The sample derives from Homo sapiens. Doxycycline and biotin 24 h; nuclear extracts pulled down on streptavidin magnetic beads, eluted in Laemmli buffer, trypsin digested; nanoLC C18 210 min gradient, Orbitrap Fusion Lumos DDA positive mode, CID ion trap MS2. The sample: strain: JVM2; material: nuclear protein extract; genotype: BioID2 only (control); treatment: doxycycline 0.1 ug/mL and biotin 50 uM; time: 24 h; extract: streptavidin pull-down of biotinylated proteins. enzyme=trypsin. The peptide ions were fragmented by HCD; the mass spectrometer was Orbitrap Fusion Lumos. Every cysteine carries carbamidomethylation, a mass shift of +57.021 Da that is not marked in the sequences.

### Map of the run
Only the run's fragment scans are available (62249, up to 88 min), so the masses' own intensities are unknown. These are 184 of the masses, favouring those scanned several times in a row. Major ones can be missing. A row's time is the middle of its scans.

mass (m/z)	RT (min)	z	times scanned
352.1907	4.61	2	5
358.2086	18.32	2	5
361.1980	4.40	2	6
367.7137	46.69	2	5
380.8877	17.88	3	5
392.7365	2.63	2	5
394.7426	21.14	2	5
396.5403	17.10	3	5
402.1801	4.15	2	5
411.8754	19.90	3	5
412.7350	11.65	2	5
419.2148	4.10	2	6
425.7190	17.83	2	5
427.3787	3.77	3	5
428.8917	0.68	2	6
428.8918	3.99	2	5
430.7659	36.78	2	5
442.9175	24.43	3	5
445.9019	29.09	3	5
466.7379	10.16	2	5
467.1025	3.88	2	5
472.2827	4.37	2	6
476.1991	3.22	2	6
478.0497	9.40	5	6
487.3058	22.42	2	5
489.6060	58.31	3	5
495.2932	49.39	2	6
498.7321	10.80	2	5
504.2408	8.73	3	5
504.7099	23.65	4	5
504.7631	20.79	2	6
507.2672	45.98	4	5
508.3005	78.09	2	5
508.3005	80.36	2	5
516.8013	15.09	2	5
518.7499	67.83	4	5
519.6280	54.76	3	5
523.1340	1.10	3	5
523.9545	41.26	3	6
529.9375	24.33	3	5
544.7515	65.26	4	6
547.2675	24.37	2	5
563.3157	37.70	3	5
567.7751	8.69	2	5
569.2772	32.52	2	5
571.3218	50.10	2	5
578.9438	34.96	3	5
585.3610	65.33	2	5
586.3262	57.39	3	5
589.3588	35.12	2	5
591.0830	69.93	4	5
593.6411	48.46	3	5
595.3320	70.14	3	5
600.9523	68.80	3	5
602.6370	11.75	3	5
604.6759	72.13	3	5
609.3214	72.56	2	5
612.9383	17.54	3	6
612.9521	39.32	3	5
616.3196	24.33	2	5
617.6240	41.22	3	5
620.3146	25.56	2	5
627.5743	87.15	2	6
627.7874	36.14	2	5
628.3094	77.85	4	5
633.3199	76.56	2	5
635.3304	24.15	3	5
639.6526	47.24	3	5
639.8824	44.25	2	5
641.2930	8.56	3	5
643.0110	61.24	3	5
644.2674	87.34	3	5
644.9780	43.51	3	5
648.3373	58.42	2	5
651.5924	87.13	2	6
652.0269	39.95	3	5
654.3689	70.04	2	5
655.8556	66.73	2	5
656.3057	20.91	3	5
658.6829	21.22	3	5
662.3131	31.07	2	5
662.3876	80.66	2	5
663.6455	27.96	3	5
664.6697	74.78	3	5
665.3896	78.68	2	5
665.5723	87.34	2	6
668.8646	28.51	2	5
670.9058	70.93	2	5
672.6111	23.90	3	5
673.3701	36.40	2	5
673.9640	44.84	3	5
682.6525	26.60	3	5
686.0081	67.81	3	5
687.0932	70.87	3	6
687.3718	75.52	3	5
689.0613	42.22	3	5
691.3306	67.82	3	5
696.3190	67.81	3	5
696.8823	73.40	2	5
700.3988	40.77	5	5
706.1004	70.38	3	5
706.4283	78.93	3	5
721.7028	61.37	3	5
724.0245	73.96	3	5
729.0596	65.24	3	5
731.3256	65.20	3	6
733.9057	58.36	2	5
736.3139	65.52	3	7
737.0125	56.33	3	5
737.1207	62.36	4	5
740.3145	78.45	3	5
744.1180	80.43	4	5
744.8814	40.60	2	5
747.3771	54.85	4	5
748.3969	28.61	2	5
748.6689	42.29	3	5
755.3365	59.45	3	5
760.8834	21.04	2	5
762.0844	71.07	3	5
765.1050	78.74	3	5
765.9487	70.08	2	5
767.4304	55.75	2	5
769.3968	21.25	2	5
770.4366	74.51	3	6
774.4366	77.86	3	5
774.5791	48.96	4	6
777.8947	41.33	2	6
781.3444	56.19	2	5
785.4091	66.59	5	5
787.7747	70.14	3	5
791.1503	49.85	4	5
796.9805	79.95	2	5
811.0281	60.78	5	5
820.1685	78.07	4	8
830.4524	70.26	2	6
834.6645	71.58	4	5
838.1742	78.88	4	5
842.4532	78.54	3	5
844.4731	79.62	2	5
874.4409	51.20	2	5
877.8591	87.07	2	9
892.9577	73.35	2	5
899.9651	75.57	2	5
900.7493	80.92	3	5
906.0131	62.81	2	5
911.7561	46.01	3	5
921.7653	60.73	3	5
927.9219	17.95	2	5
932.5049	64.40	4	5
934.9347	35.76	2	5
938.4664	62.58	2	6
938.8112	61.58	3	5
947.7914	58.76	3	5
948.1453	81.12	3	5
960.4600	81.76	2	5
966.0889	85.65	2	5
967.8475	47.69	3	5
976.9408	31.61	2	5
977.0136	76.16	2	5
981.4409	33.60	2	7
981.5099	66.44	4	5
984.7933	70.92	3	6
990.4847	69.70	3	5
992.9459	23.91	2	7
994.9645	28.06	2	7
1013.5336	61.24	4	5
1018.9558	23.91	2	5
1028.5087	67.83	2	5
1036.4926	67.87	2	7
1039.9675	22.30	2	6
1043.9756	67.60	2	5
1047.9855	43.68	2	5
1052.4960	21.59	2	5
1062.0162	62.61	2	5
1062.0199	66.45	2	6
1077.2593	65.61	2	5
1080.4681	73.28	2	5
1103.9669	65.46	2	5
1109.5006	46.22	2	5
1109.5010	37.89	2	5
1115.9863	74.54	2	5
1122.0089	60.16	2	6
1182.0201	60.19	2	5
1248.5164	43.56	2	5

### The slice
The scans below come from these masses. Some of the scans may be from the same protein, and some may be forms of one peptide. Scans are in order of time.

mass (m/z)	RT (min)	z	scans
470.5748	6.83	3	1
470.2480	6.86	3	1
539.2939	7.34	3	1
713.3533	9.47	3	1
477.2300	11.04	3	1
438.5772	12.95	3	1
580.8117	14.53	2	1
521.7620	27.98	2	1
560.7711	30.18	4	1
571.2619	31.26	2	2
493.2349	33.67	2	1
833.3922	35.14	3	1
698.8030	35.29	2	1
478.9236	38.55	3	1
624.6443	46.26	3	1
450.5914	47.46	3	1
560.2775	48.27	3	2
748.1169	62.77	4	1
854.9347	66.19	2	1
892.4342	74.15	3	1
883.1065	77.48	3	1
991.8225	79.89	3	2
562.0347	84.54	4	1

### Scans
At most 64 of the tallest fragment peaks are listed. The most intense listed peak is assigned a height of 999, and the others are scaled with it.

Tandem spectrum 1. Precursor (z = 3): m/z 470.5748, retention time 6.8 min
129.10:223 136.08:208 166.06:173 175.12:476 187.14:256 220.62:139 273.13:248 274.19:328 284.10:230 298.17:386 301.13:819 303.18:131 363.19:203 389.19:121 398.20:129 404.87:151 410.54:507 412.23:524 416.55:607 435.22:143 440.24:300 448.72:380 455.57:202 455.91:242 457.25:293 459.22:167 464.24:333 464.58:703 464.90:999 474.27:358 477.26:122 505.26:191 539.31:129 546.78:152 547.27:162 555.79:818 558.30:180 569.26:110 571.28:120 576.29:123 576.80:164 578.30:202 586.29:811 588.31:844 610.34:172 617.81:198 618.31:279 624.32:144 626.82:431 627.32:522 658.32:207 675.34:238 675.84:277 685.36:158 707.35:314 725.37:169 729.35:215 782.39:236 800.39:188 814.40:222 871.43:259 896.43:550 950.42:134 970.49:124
Candidates:
* RTAQEVETYRR selected as M+1: fairly confident
Protein: Probable ATP-dependent RNA helicase DDX5 (DDX5, P17844)
Fragment annotation:
- Y immonium, 136.08
- y1, 175.12
- y4(2+), 298.17
- y6(2+), 412.23
- b4, 457.25
- p-H2O(3+), 464.24
- p-NH3(3+), 464.58
- y3-NH3, 477.26
- a5, 558.30
- b5-NH3, 569.26
- y9(2+), 576.29
- y9(2+) M+1, 576.80
- y4-NH3, 578.30
- b5, 586.29
- b10(2+), 617.81
- b10(2+) M+1, 618.31
- y10(2+), 626.82
- y10(2+) M+1, 627.32
- b6, 685.36
- y5-NH3, 707.35
- b7, 814.40

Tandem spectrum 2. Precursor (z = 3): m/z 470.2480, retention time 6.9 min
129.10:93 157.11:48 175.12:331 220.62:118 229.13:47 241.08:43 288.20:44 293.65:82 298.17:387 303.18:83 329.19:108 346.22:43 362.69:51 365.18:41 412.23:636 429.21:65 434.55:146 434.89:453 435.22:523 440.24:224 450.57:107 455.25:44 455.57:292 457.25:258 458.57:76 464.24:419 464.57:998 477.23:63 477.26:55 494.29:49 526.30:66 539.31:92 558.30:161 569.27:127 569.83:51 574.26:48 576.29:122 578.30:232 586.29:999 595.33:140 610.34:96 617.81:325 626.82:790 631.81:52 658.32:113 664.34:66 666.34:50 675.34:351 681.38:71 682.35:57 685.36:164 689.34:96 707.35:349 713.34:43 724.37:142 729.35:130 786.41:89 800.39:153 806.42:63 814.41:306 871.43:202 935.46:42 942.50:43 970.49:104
Candidates:
* RTAQEVETYRR: confident
Protein: Probable ATP-dependent RNA helicase DDX5 (DDX5, P17844)
Fragment annotation:
- y1-H2O, 157.11
- y1, 175.12
- b4(2+), 229.13
- b5(2+), 293.65
- y4(2+), 298.17
- b3, 329.19
- y5(2+), 362.69
- y6(2+), 412.23
- b4, 457.25
- p-H2O(3+), 464.24
- p-NH3(3+), 464.57
- y3-NH3, 477.26
- y3, 494.29
- a5, 558.30
- b5-NH3, 569.27
- y9(2+), 576.29
- y4-NH3, 578.30
- b5, 586.29
- y4, 595.33
- b10(2+), 617.81
- y10(2+), 626.82
- b6, 685.36
- y5-NH3, 707.35
- y5, 724.37
- a7, 786.41
- y6-NH3, 806.42
- b7, 814.41
- y7-NH3, 935.46

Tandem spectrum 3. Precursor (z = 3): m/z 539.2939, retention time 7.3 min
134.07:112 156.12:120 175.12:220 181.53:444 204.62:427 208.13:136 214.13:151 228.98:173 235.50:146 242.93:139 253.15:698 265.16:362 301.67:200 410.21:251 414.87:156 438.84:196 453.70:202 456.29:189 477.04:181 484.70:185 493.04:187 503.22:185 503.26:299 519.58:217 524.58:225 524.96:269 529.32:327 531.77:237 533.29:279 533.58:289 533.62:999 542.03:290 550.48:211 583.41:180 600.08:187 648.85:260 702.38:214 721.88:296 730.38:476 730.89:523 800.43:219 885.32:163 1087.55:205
Candidates:
* RGPPPPPTASEPTRR: confident
Protein: Transcription elongation regulator 1 (TCERG1, O14776)
Fragment annotation:
- y1, 175.12
- b4(2+), 204.62
- b2, 214.13
- b5(2+), 253.15
- y4(2+), 265.16
- b6(2+), 301.67
- y4, 529.32
- p-H2O(3+), 533.29
- y14(2+), 730.38
- y14(2+) M+1, 730.89
- b8, 800.43
- b11, 1087.55

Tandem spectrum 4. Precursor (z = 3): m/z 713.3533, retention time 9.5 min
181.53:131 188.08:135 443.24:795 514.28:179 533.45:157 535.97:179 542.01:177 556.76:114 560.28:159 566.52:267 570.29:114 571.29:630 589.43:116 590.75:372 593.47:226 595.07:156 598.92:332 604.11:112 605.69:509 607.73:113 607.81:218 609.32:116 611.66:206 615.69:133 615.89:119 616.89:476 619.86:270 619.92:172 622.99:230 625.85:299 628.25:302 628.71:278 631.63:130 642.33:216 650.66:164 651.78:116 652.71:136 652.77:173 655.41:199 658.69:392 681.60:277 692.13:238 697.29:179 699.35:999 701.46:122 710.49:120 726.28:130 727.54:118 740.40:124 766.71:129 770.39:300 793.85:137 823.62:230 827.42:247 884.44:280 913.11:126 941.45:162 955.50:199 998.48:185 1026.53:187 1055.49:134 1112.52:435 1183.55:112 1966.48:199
Candidates:
* GKGAAAAAAASGAAGGGGGGAGAGAPGGGR: fairly confident
Protein: Integrator complex subunit 3 (INTS3, Q68E01)
Fragment annotation:
- y5, 443.24
- y6, 514.28
- y16(2+), 556.76
- y7, 571.29
- y8, 642.33
- y9, 699.35
- b10, 740.40
- y10, 770.39
- y11, 827.42
- y13, 941.45
- b13, 955.50
- y14, 998.48
- b14, 1026.53
- y15, 1055.49
- y16, 1112.52
- y17, 1183.55

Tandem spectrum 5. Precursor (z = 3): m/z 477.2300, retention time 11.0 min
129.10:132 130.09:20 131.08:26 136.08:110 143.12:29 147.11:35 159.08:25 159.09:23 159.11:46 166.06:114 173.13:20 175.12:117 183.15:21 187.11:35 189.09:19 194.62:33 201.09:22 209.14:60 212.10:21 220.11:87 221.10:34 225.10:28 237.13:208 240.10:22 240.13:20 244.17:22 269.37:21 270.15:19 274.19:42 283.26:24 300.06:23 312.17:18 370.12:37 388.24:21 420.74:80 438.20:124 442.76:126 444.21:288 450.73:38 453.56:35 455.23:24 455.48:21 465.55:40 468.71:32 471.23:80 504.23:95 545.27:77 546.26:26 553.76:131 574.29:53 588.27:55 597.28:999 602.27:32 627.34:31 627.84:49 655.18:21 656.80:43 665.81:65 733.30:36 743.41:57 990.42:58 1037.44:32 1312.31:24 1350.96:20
Candidates:
* VHSVAWSCDGRR: confident
Protein: THO complex subunit 3 (THOC3, Q96J01)
Fragment annotation:
- W immonium, 159.09
- int SV-CO, 159.11
- y1, 175.12
- int SV, 187.11
- y3(2+), 194.62
- a2, 209.14
- int HS, 225.10
- b2, 237.13
- y3, 388.24
- y11(3+), 444.21
- y7(2+), 468.71
- p-H2O(3+), 471.23
- y8(2+), 504.23
- y9(2+), 553.76
- y10-H2O(2+), 588.27
- y10(2+), 597.28
- y11-H2O(2+), 656.80
- y11(2+), 665.81
- y6-NH3, 733.30
- y8-NH3, 990.42

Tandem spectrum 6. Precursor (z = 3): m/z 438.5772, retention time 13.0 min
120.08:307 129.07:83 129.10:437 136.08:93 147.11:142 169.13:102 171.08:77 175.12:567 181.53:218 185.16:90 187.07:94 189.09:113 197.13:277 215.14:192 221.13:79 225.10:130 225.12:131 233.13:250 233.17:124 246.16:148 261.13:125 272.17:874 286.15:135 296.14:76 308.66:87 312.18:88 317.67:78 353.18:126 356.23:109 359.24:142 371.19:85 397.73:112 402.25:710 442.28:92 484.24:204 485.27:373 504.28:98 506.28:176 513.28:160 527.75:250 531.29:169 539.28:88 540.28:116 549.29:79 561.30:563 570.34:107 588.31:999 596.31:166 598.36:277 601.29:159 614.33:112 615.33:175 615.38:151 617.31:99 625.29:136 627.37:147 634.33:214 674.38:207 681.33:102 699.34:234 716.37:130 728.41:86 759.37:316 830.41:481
Candidates:
* KVQELQGEGGIR: confident
Protein: Zinc finger protein Helios (IKZF2, Q9UKS7)
Fragment annotation:
- y1, 175.12
- y6-NH3(2+), 286.15
- int QEL-H2O, 353.18
- b3, 356.23
- int QEL, 371.19
- y4, 402.25
- b4, 485.27
- y5-H2O, 513.28
- y5, 531.29
- b11-H2O(2+), 561.30
- y6, 588.31
- b5, 598.36
- y7-NH3, 699.34
- y7, 716.37

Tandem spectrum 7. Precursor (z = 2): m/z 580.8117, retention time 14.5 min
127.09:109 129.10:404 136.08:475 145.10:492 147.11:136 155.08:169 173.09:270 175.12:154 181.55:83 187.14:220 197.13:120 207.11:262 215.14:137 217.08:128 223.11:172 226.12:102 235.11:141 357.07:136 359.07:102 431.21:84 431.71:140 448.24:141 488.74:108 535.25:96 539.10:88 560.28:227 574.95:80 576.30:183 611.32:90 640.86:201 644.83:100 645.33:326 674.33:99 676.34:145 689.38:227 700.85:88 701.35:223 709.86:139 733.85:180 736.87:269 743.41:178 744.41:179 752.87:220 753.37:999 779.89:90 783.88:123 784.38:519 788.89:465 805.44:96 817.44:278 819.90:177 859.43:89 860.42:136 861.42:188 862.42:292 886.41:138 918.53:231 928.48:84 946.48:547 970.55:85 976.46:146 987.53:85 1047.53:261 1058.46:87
Candidates:
* LTEQLQATEK: confident
Protein: Zinc finger C3H1 domain-containing protein (ZFC3H1, O60293)
Fragment annotation:
- y1-H2O, 129.10
- y1, 147.11
- a2, 187.14
- b2-H2O, 197.13
- b2, 215.14
- y4-NH3, 431.21
- y4, 448.24
- y5, 576.30
- y6, 689.38
- y7, 817.44
- y8-H2O, 928.48
- y8, 946.48
- y9, 1047.53

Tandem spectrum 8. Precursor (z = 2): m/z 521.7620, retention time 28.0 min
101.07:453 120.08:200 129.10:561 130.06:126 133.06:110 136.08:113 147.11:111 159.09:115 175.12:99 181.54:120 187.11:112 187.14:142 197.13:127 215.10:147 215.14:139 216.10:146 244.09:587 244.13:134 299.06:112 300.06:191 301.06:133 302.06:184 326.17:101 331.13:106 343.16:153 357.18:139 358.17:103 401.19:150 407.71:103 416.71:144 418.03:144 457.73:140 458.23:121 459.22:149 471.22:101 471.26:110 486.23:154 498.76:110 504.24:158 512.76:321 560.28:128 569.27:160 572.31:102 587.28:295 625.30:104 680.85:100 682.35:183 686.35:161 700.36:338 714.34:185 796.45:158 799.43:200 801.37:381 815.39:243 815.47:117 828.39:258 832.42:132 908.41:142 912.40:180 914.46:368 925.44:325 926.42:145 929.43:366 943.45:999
Candidates:
* QLSEEPSPR: confident
Protein: Ankyrin repeat domain-containing protein SOWAHA (SOWAHA, Q2M3V2)
Fragment annotation:
- a1, 101.07
- y1, 175.12
- y7(2+), 401.19
- y8(2+), 457.73
- b4, 458.23
- p-H2O(2+), 512.76
- y6, 714.34
- y7, 801.37
- y8, 914.46

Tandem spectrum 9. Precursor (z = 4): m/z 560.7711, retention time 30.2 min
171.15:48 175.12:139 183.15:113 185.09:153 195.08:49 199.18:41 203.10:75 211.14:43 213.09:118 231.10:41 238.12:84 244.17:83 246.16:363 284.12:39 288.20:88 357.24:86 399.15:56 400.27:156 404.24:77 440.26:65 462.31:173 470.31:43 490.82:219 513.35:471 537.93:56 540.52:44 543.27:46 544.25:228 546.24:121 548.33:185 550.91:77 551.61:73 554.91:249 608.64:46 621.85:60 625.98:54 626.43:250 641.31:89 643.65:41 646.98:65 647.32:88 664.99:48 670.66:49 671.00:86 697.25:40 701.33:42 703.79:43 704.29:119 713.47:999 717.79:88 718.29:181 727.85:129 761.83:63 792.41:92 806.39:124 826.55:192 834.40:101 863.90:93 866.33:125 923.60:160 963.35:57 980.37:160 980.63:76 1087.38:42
Candidates:
* ETADSHENNM[Oxidation]DGPISLIRPK: confident
Protein: Zinc finger protein Helios (IKZF2, Q9UKS7)
Fragment annotation:
- int PI-CO, 183.15
- a2, 203.10
- int PI, 211.14
- b2-H2O, 213.09
- b2, 231.10
- y2, 244.17
- b3-H2O, 284.12
- y6(2+), 357.24
- b4-H2O, 399.15
- y3, 400.27
- y8(2+), 462.31
- int SLIR, 470.31
- y9(2+), 490.82
- y4, 513.35
- y10(2+), 548.33
- y16(3+), 608.64
- y11(2+), 621.85
- y5, 626.43
- y17(3+), 646.98
- y17(3+) M+1, 647.32
- y18(3+), 670.66
- y18(3+) M+1, 671.00
- y6, 713.47
- y7, 826.55
- b8-H2O, 866.33
- y8, 923.60
- b9-H2O, 980.37
- y9, 980.63

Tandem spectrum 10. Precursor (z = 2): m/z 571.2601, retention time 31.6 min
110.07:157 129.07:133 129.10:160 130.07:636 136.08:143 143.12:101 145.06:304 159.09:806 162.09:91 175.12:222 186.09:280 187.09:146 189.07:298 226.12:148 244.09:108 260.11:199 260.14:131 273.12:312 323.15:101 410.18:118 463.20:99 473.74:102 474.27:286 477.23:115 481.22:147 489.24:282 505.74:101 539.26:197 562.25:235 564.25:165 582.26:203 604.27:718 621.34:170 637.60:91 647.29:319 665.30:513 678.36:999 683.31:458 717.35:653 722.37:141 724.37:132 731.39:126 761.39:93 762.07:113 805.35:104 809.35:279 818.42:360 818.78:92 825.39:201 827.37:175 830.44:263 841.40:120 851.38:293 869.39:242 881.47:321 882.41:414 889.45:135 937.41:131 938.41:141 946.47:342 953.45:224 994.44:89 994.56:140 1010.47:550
Candidates:
* MGAGM[Oxidation]GFGLER: confident
Protein: Heterogeneous nuclear ribonucleoprotein M (HNRNPM, P52272)
Fragment annotation:
- y1, 175.12
- int GAG, 186.09
- b2, 189.07
- b3, 260.11
- y10-CH4SO(2+), 473.74
- y4, 474.27
- y9(2+), 477.23
- y10(2+), 505.74
- p-CH4SO(2+), 539.26
- p-H2O(2+), 562.25
- y5, 621.34
- y6, 678.36
- y7-CH4SO, 761.39
- y8-CH4SO, 818.42
- y7, 825.39
- y8, 882.41
- y9-CH4SO, 889.45
- y10-CH4SO, 946.47
- y9, 953.45
- y10, 1010.47
Probably co-isolated: DQTKPTPLILDEQGR/3 at m/z 570.97, with b2 244.09, y4 489.24, y5 604.27, y6 717.35, y7 830.44, b8 881.47, b9 994.56

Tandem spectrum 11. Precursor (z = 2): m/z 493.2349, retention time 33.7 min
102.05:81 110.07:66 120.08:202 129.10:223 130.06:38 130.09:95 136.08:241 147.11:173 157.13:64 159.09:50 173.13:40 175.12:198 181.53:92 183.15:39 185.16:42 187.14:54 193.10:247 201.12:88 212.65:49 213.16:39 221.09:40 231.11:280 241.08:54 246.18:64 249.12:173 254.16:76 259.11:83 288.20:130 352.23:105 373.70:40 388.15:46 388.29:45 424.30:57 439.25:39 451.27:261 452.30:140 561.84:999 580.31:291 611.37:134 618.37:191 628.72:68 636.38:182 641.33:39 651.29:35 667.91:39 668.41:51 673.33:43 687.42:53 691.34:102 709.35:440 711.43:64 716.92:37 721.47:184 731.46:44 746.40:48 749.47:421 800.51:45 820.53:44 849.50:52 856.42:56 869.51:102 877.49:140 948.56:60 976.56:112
Candidates:
* EFEEYIR: confident
Protein: Transcription elongation regulator 1 (TCERG1, O14776)
Fragment annotation:
- a1, 102.05
- F immonium, 120.08
- Y immonium, 136.08
- y1, 175.12
- a2, 249.12
- b2-H2O, 259.11
- y2, 288.20
- b3-H2O, 388.15
- y3, 451.27
- y4, 580.31
- y5-H2O, 691.34
- y5, 709.35
- y6, 856.42

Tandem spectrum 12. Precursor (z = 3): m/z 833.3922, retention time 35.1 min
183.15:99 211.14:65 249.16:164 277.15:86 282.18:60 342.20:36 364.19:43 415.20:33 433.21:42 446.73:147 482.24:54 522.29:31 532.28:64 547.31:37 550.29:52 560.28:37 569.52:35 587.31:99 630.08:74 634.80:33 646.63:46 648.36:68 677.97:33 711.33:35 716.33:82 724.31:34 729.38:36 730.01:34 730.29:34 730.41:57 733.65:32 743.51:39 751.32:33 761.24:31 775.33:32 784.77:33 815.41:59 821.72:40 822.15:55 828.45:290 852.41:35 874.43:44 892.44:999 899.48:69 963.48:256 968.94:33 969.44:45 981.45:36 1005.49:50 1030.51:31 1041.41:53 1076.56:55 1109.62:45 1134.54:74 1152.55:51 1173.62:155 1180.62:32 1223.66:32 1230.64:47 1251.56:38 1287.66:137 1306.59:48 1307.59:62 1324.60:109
Candidates:
* GHDEGSSLEEPLIESSEVADNRK: fairly confident
Protein: Zinc finger protein Helios (IKZF2, Q9UKS7)
Fragment annotation:
- y4, 532.28
- y13(2+), 729.38
- y9, 1005.49
- y19(2+), 1030.51
- b10, 1041.41
- y10, 1134.54
- y21(2+), 1152.55
- b12, 1251.56
Probably co-isolated: YLSSVSSQETQGGPLAPM[Oxidation]TGTIEK/3 at m/z 833.08, with b2 277.15, b3 364.19, y5 547.31, b5 550.29, y6 648.36, b8 852.41, y8 892.44, y9 963.48, b9 981.45, y10 1076.56, y11 1173.62, y12 1230.64, y13 1287.66, b13 1324.60

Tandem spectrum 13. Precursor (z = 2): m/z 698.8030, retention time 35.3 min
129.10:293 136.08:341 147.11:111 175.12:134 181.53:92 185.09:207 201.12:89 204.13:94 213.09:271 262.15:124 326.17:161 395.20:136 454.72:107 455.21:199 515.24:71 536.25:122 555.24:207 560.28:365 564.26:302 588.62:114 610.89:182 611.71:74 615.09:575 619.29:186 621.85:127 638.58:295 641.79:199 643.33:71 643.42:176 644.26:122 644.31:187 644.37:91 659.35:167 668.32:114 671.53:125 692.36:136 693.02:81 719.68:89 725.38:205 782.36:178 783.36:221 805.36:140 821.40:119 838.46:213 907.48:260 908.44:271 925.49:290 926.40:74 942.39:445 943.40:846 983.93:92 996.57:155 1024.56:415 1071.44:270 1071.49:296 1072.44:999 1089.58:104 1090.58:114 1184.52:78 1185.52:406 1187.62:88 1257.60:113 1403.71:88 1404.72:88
Candidates:
* DPLECNICGYR: confident
Protein: Zinc finger protein Helios (IKZF2, Q9UKS7)
Fragment annotation:
- Y immonium, 136.08
- y1, 175.12
- a2, 185.09
- b2, 213.09
- b3, 326.17
- y3, 395.20
- b4, 455.21
- y4, 555.24
- y5, 668.32
- y6, 782.36
- y7, 942.39
- y8, 1071.44
- y9, 1184.52

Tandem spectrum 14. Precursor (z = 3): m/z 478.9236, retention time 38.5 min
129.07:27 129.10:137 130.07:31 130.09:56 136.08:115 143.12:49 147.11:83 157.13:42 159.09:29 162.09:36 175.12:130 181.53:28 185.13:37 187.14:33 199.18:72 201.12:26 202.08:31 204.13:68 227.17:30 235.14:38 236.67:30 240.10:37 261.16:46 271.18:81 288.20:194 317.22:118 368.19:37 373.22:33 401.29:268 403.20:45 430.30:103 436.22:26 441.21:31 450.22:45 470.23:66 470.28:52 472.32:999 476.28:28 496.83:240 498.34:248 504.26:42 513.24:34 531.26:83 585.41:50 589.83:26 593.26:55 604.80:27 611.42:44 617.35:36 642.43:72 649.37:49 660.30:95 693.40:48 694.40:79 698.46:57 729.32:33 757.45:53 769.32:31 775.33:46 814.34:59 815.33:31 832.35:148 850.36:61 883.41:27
Candidates:
* EQKYEDGIALLR: confident
Protein: Anaphase-promoting complex subunit 7 (ANAPC7, Q9UJX3)
Fragment annotation:
- Y immonium, 136.08
- int IA-CO, 157.13
- y1, 175.12
- int IA, 185.13
- int LL-CO, 199.18
- int LL, 227.17
- y4(2+), 236.67
- b2-H2O, 240.10
- y2-NH3, 271.18
- y2, 288.20
- b3-H2O, 368.19
- y3, 401.29
- y4, 472.32
- b4-H2O, 531.26
- y5, 585.41
- y6, 642.43
- b5-H2O, 660.30
- y7, 757.45
- b6-H2O, 775.33
- b7-H2O, 832.35
- b7, 850.36

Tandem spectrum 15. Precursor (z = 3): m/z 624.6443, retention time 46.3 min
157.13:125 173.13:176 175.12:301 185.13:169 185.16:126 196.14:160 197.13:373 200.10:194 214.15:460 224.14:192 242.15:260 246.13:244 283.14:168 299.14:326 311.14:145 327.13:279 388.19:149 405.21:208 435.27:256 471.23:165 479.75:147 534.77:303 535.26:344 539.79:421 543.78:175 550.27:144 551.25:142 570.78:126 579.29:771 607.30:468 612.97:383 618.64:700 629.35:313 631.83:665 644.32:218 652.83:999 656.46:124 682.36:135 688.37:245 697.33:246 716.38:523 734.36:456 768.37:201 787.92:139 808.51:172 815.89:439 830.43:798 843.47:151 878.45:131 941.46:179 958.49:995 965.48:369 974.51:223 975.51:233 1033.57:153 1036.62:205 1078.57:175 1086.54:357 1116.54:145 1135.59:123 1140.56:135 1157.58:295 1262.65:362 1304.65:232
Candidates:
* QLYYFAQQNSGHFLR: confident
Protein: Interferon regulatory factor 4 (IRF4, Q15306)
Fragment annotation:
- y1, 175.12
- int AQ, 200.10
- a2, 214.15
- b2-H2O, 224.14
- b2, 242.15
- int YF-CO, 283.14
- int YY-CO, 299.14
- int YF, 311.14
- int YY, 327.13
- b3-NH3, 388.19
- b3, 405.21
- y3, 435.27
- y8-NH3(2+), 471.23
- y8(2+), 479.75
- y9-H2O(2+), 534.77
- y9-NH3(2+), 535.26
- y9(2+), 543.78
- b4-H2O, 550.27
- b4-NH3, 551.25
- y10-NH3(2+), 570.78
- y10(2+), 579.29
- p-H2O(3+), 618.64
- y5, 629.35
- y11-NH3(2+), 644.32
- y11(2+), 652.83
- b5-H2O, 697.33
- y6, 716.38
- y12(2+), 734.36
- b6-H2O, 768.37
- y13(2+), 815.89
- y7, 830.43
- y8-NH3, 941.46
- y8, 958.49
- y9, 1086.54
- y10-NH3, 1140.56
- y10, 1157.58
- y11, 1304.65
Probably co-isolated: IGISDISSLSEK/2 at m/z 624.84, with y8 878.45, y9 965.48, y10 1078.57, y11 1135.59

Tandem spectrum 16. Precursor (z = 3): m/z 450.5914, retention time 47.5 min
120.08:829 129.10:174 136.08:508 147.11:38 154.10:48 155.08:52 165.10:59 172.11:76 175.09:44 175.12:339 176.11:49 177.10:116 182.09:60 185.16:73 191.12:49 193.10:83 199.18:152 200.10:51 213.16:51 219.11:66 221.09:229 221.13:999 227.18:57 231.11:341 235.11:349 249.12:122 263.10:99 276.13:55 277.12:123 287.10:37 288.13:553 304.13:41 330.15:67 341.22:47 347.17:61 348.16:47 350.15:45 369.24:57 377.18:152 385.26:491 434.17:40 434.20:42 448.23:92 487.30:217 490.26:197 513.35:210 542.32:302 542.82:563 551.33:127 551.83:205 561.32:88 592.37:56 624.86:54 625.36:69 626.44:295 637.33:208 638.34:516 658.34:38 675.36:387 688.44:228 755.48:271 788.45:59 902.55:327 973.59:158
Candidates:
* TFQAFELKPLR: confident
Protein: Zinc finger C3H1 domain-containing protein (ZFC3H1, O60293)
Fragment annotation:
- F immonium, 120.08
- int QA-CO, 172.11
- y1, 175.12
- int AF-CO, 191.12
- int QA, 200.10
- int AF, 219.11
- a2, 221.13
- b2-H2O, 231.11
- b2, 249.12
- int FQ, 276.13
- int FE, 277.12
- int AFE-H2O, 330.15
- int FQA, 347.17
- int AFE, 348.16
- y6-H2O(2+), 369.24
- b3, 377.18
- y3, 385.26
- y8(2+), 487.30
- y4, 513.35
- y9-H2O(2+), 542.32
- y9-NH3(2+), 542.82
- y9(2+), 551.33
- y10(2+), 624.86
- y10(2+) M+1, 625.36
- y5, 626.44
- y6, 755.48
- y7, 902.55
- y8, 973.59

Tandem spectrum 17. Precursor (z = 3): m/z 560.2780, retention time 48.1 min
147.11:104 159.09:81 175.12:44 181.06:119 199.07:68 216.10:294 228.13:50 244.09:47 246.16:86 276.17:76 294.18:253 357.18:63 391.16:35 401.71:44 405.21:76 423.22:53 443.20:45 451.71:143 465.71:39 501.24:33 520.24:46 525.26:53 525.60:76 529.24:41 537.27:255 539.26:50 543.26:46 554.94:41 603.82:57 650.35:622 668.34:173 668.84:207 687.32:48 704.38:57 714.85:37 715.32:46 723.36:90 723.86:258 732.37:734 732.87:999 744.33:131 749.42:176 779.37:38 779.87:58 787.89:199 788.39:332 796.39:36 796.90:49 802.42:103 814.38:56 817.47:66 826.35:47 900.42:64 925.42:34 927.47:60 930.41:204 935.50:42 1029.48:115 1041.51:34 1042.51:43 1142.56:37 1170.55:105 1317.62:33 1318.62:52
Candidates:
* SQQERDWVLNEFK: confident
Protein: Probable ATP-dependent RNA helicase DDX5 (DDX5, P17844)
Fragment annotation:
- y1, 147.11
- W immonium, 159.09
- b2-NH3, 199.07
- b2, 216.10
- int LN, 228.13
- int NE, 244.09
- y2-H2O, 276.17
- y2, 294.18
- int LNE, 357.18
- int NEF, 391.16
- y3-H2O, 405.21
- y3, 423.22
- b7(2+), 465.71
- y4-NH3, 520.24
- int QERD, 529.24
- y4, 537.27
- y9(2+), 603.82
- y5, 650.35
- y10(2+), 668.34
- y10(2+) M+1, 668.84
- y11-H2O(2+), 723.36
- y11-NH3(2+), 723.86
- y11(2+), 732.37
- y11(2+) M+1, 732.87
- b6, 744.33
- y6, 749.42
- y12-NH3(2+), 787.89
- y12-NH3(2+) M+1, 788.39
- y12(2+), 796.39
- y12(2+) M+1, 796.90
- b7, 930.41
- y7, 935.50
- b8, 1029.48
- b9, 1142.56

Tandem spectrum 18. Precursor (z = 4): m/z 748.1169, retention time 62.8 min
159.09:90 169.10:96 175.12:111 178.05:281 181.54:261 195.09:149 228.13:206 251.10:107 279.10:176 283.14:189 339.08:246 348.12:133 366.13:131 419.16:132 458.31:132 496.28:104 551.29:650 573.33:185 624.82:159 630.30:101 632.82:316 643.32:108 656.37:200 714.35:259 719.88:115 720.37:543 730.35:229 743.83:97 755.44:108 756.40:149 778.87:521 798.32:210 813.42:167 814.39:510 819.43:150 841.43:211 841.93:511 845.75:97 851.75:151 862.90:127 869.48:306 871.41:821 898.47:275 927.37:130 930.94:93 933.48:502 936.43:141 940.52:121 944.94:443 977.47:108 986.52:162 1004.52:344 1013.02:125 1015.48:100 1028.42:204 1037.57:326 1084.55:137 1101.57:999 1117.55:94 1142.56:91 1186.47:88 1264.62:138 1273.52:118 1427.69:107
Candidates:
* GHNCPKPVLNFYEANFPANVM[Oxidation]DVIAR: confident
Protein: Probable ATP-dependent RNA helicase DDX5 (DDX5, P17844)
Fragment annotation:
- int PA, 169.10
- y1, 175.12
- b2, 195.09
- int LN, 228.13
- int PAN, 283.14
- y4, 458.31
- y10(2+), 551.29
- y5, 573.33
- y11(2+), 624.82
- b16(3+), 630.30
- b11(2+), 632.82
- y6-CH4SO, 656.37
- b12(2+), 714.35
- y6, 720.37
- y7-CH4SO, 755.44
- b13(2+), 778.87
- b14(2+), 814.39
- y7, 819.43
- b15-NH3(2+), 862.90
- y8-CH4SO, 869.48
- b15(2+), 871.41
- y8, 933.48
- b16-NH3(2+), 936.43
- y9-CH4SO, 940.52
- b16(2+), 944.94
- y9, 1004.52
- y10-CH4SO, 1037.57
- y10-NH3, 1084.55
- y10, 1101.57
- b10, 1117.55
- b11, 1264.62
- b12, 1427.69

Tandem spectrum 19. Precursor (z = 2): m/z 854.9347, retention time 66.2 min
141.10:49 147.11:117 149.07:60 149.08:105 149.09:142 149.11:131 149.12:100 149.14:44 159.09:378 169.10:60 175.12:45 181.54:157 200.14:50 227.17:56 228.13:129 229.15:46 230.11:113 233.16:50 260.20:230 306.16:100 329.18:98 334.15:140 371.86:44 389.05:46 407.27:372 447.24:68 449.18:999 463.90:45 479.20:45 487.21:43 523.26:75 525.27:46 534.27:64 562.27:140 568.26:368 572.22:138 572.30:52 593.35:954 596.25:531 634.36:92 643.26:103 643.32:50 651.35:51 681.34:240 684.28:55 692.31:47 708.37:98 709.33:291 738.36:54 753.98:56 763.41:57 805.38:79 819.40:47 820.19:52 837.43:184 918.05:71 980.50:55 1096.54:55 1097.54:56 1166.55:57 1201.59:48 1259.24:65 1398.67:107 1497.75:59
Candidates: unidentified

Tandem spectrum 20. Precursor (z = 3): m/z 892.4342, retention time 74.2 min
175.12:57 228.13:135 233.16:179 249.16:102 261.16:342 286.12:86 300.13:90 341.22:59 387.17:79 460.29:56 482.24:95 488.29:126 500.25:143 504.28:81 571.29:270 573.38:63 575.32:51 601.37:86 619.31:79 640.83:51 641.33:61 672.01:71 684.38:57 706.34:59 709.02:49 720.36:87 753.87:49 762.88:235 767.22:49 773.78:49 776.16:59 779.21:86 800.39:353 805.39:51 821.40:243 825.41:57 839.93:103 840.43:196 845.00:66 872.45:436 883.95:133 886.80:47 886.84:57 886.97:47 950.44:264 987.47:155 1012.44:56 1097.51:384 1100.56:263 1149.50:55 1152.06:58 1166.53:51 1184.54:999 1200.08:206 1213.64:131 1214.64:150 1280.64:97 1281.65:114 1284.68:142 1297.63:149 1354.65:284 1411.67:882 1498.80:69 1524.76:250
Candidates:
* YLPTDTLLN[Deamidated]HMLIHGLSCPYCR: doubtful
Protein: Activity-dependent neuroprotector homeobox protein (ADNP, Q9H2P0), if the peptide is right
Fragment annotation:
- y1, 175.12
- a2, 249.16
- y8, 1012.44
- y9, 1149.50
- y20(2+), 1200.08

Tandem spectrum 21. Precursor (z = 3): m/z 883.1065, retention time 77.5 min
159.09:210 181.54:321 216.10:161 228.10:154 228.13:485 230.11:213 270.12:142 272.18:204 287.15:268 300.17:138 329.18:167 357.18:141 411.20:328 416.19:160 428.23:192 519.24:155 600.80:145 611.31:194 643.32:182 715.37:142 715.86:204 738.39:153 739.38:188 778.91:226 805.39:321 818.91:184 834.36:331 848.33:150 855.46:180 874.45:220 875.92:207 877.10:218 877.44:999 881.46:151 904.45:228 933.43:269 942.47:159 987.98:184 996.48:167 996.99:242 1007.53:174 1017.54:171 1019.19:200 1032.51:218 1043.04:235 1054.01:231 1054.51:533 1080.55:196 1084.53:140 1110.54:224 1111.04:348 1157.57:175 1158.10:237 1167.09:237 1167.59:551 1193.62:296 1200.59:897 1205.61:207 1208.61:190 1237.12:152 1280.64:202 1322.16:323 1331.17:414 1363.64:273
Candidates:
* QWLIDQIDSGKYPGLVWENEEK: fairly confident
Protein: Interferon regulatory factor 4 (IRF4, Q15306)
Fragment annotation:
- W immonium, 159.09
- a2, 287.15
- int IDQ, 357.18
- b3-NH3, 411.20
- b3, 428.23
- y4, 519.24
- y10(2+), 600.80
- b12-H2O(2+), 715.37
- b12-NH3(2+), 715.86
- y6, 834.36
- y15(2+), 875.92
- p-H2O(3+), 877.10
- p-NH3(3+), 877.44
- y7, 933.43
- y17-NH3(2+), 987.98
- y17(2+), 996.48
- y17(2+) M+1, 996.99
- y18(2+), 1054.01
- y18(2+) M+1, 1054.51
- y19(2+), 1110.54
- y19(2+) M+1, 1111.04
- y20-H2O(2+), 1158.10
- y20(2+), 1167.09
- y20(2+) M+1, 1167.59
- y10, 1200.59
- y11, 1363.64

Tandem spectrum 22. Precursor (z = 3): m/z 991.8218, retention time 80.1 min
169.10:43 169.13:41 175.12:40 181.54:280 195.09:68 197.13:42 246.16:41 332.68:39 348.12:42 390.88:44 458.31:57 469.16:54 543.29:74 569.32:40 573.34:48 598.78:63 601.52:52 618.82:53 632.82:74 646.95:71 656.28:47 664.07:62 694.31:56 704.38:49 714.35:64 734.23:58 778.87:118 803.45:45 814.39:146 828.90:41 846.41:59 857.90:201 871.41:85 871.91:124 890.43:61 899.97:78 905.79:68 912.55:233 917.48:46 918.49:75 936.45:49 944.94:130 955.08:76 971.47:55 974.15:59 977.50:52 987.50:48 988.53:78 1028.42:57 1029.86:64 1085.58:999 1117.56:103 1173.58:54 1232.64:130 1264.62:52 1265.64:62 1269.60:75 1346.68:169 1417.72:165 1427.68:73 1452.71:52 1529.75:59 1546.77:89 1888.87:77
Against scan 18, the neutral mass is about 15.99 Da lighter. Recurring here: that scan's b12(2+), b13(2+), b14(2+), b15(2+), b16(2+), y1, y4 and y5. Shifted by that mass: scan 18's y6 to 704.38, y7 to 803.45, y8 to 917.48, y9 to 988.53, y10 to 1085.58.
Candidates:
* GHNCPKPVLNFYEANFPANVMDVIAR: confident
Protein: Probable ATP-dependent RNA helicase DDX5 (DDX5, P17844)
Fragment annotation:
- int PA, 169.10
- int PV-CO, 169.13
- y1, 175.12
- b2, 195.09
- int PV, 197.13
- y2, 246.16
- y4, 458.31
- b4, 469.16
- y10(2+), 543.29
- y5, 573.34
- b11(2+), 632.82
- b6, 694.31
- y6, 704.38
- b12(2+), 714.35
- b13(2+), 778.87
- y7, 803.45
- b14(2+), 814.39
- y15-H2O(2+), 846.41
- b15(2+), 871.41
- b15(2+) M+1, 871.91
- b8, 890.43
- y8, 917.48
- b16(2+), 944.94
- y9, 988.53
- y10, 1085.58
- b10, 1117.56
- y11, 1232.64
- b11, 1264.62
- y12, 1346.68
- y13, 1417.72
- b12, 1427.68
- y14-NH3, 1529.75
- y14, 1546.77
- b16, 1888.87

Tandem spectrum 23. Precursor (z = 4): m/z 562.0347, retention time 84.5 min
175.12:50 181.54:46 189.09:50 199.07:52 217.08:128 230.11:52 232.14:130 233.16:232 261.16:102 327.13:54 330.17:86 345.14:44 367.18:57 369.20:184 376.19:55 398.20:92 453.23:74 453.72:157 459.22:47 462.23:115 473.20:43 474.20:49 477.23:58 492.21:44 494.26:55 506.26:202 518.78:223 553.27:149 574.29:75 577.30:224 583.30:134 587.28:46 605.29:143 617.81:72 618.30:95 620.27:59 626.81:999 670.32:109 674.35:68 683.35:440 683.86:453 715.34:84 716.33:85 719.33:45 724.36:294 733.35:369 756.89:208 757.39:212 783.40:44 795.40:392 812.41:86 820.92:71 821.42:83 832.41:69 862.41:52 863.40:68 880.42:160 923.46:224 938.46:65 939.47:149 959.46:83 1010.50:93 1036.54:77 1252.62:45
Candidates:
* LFDTQQFLSELQAFAHHGR: confident
Protein: Interferon regulatory factor 4 (IRF4, Q15306)
Fragment annotation:
- y1, 175.12
- int DT-CO, 189.09
- int DT-H2O, 199.07
- int DT, 217.08
- int TQ, 230.11
- y2, 232.14
- a2, 233.16
- b2, 261.16
- int DTQ-H2O, 327.13
- int LSE, 330.17
- int DTQ, 345.14
- y3, 369.20
- b3, 376.19
- y7(2+), 398.20
- y8-NH3(2+), 453.72
- b4-H2O, 459.22
- y8(2+), 462.23
- int DTQQ, 473.20
- b4, 477.23
- int FDTQ, 492.21
- y4, 506.26
- y9(2+), 518.78
- y10-H2O(2+), 574.29
- y5, 577.30
- y10(2+), 583.30
- b5-H2O, 587.28
- b5, 605.29
- y11-H2O(2+), 617.81
- y11-NH3(2+), 618.30
- y11(2+), 626.81
- y12-H2O(2+), 674.35
- y12(2+), 683.35
- y12(2+) M+1, 683.86
- b6-H2O, 715.34
- b6-NH3, 716.33
- y6, 724.36
- b6, 733.35
- y13(2+), 756.89
- y13(2+) M+1, 757.39
- y7, 795.40
- y14-NH3(2+), 812.41
- y14(2+), 820.92
- y14(2+) M+1, 821.42
- b7-H2O, 862.41
- b7-NH3, 863.40
- b7, 880.42
- y8, 923.46
- y9, 1036.54
- y11, 1252.62

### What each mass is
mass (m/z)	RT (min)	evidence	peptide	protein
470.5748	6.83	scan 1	RTAQEVETYRR selected as M+1	DDX5
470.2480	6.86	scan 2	RTAQEVETYRR	DDX5
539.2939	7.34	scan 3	RGPPPPPTASEPTRR	TCERG1
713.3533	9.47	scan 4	GKGAAAAAAASGAAGGGGGGAGAGAPGGGR	INTS3
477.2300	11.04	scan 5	VHSVAWSCDGRR	THOC3
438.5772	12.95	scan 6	KVQELQGEGGIR	IKZF2
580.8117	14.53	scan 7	LTEQLQATEK	ZFC3H1
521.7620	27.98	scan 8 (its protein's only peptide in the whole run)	QLSEEPSPR	SOWAHA (rests on one peptide)
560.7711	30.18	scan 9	ETADSHENNM[Oxidation]DGPISLIRPK	IKZF2
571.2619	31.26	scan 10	MGAGM[Oxidation]GFGLER	HNRNPM
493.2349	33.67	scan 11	EFEEYIR	TCERG1
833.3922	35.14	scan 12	GHDEGSSLEEPLIESSEVADNRK	IKZF2
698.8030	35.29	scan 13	DPLECNICGYR	IKZF2
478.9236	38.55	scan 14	EQKYEDGIALLR	ANAPC7
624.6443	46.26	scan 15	QLYYFAQQNSGHFLR	IRF4
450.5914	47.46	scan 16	TFQAFELKPLR	ZFC3H1
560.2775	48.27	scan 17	SQQERDWVLNEFK	DDX5
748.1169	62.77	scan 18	GHNCPKPVLNFYEANFPANVM[Oxidation]DVIAR	DDX5
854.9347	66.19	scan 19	not assigned	-
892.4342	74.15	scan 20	YLPTDTLLN[Deamidated]HMLIHGLSCPYCR (only a guess)	ADNP, if the peptide is right
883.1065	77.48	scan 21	QWLIDQIDSGKYPGLVWENEEK	IRF4
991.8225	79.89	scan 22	GHNCPKPVLNFYEANFPANVMDVIAR	DDX5
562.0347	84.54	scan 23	LFDTQQFLSELQAFAHHGR	IRF4

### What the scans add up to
- Scans 1, 2, 17, 18 and 22: 3 peptides of Probable ATP-dependent RNA helicase DDX5 (DDX5, P17844). These scans cover residues 68-78, 86-111 and 376-388 of its 614 residues.
- Scans 3 and 11: 2 peptides of Transcription elongation regulator 1 (TCERG1, O14776). These scans cover residues 1003-1009 and 1081-1095 of its 1098 residues.
- Scans 6, 9, 12 and 13: 4 peptides of Zinc finger protein Helios (IKZF2, Q9UKS7). These scans cover residues 73-106, 371-390 and 497-507 of its 526 residues.
- Scans 7 and 16: 2 peptides of Zinc finger C3H1 domain-containing protein (ZFC3H1, O60293). These scans cover residues 295-305 and 871-880 of its 1989 residues.
- Scans 15, 21 and 23: 3 peptides of Interferon regulatory factor 4 (IRF4, Q15306). These scans cover residues 26-47, 358-376 and 412-426 of its 451 residues.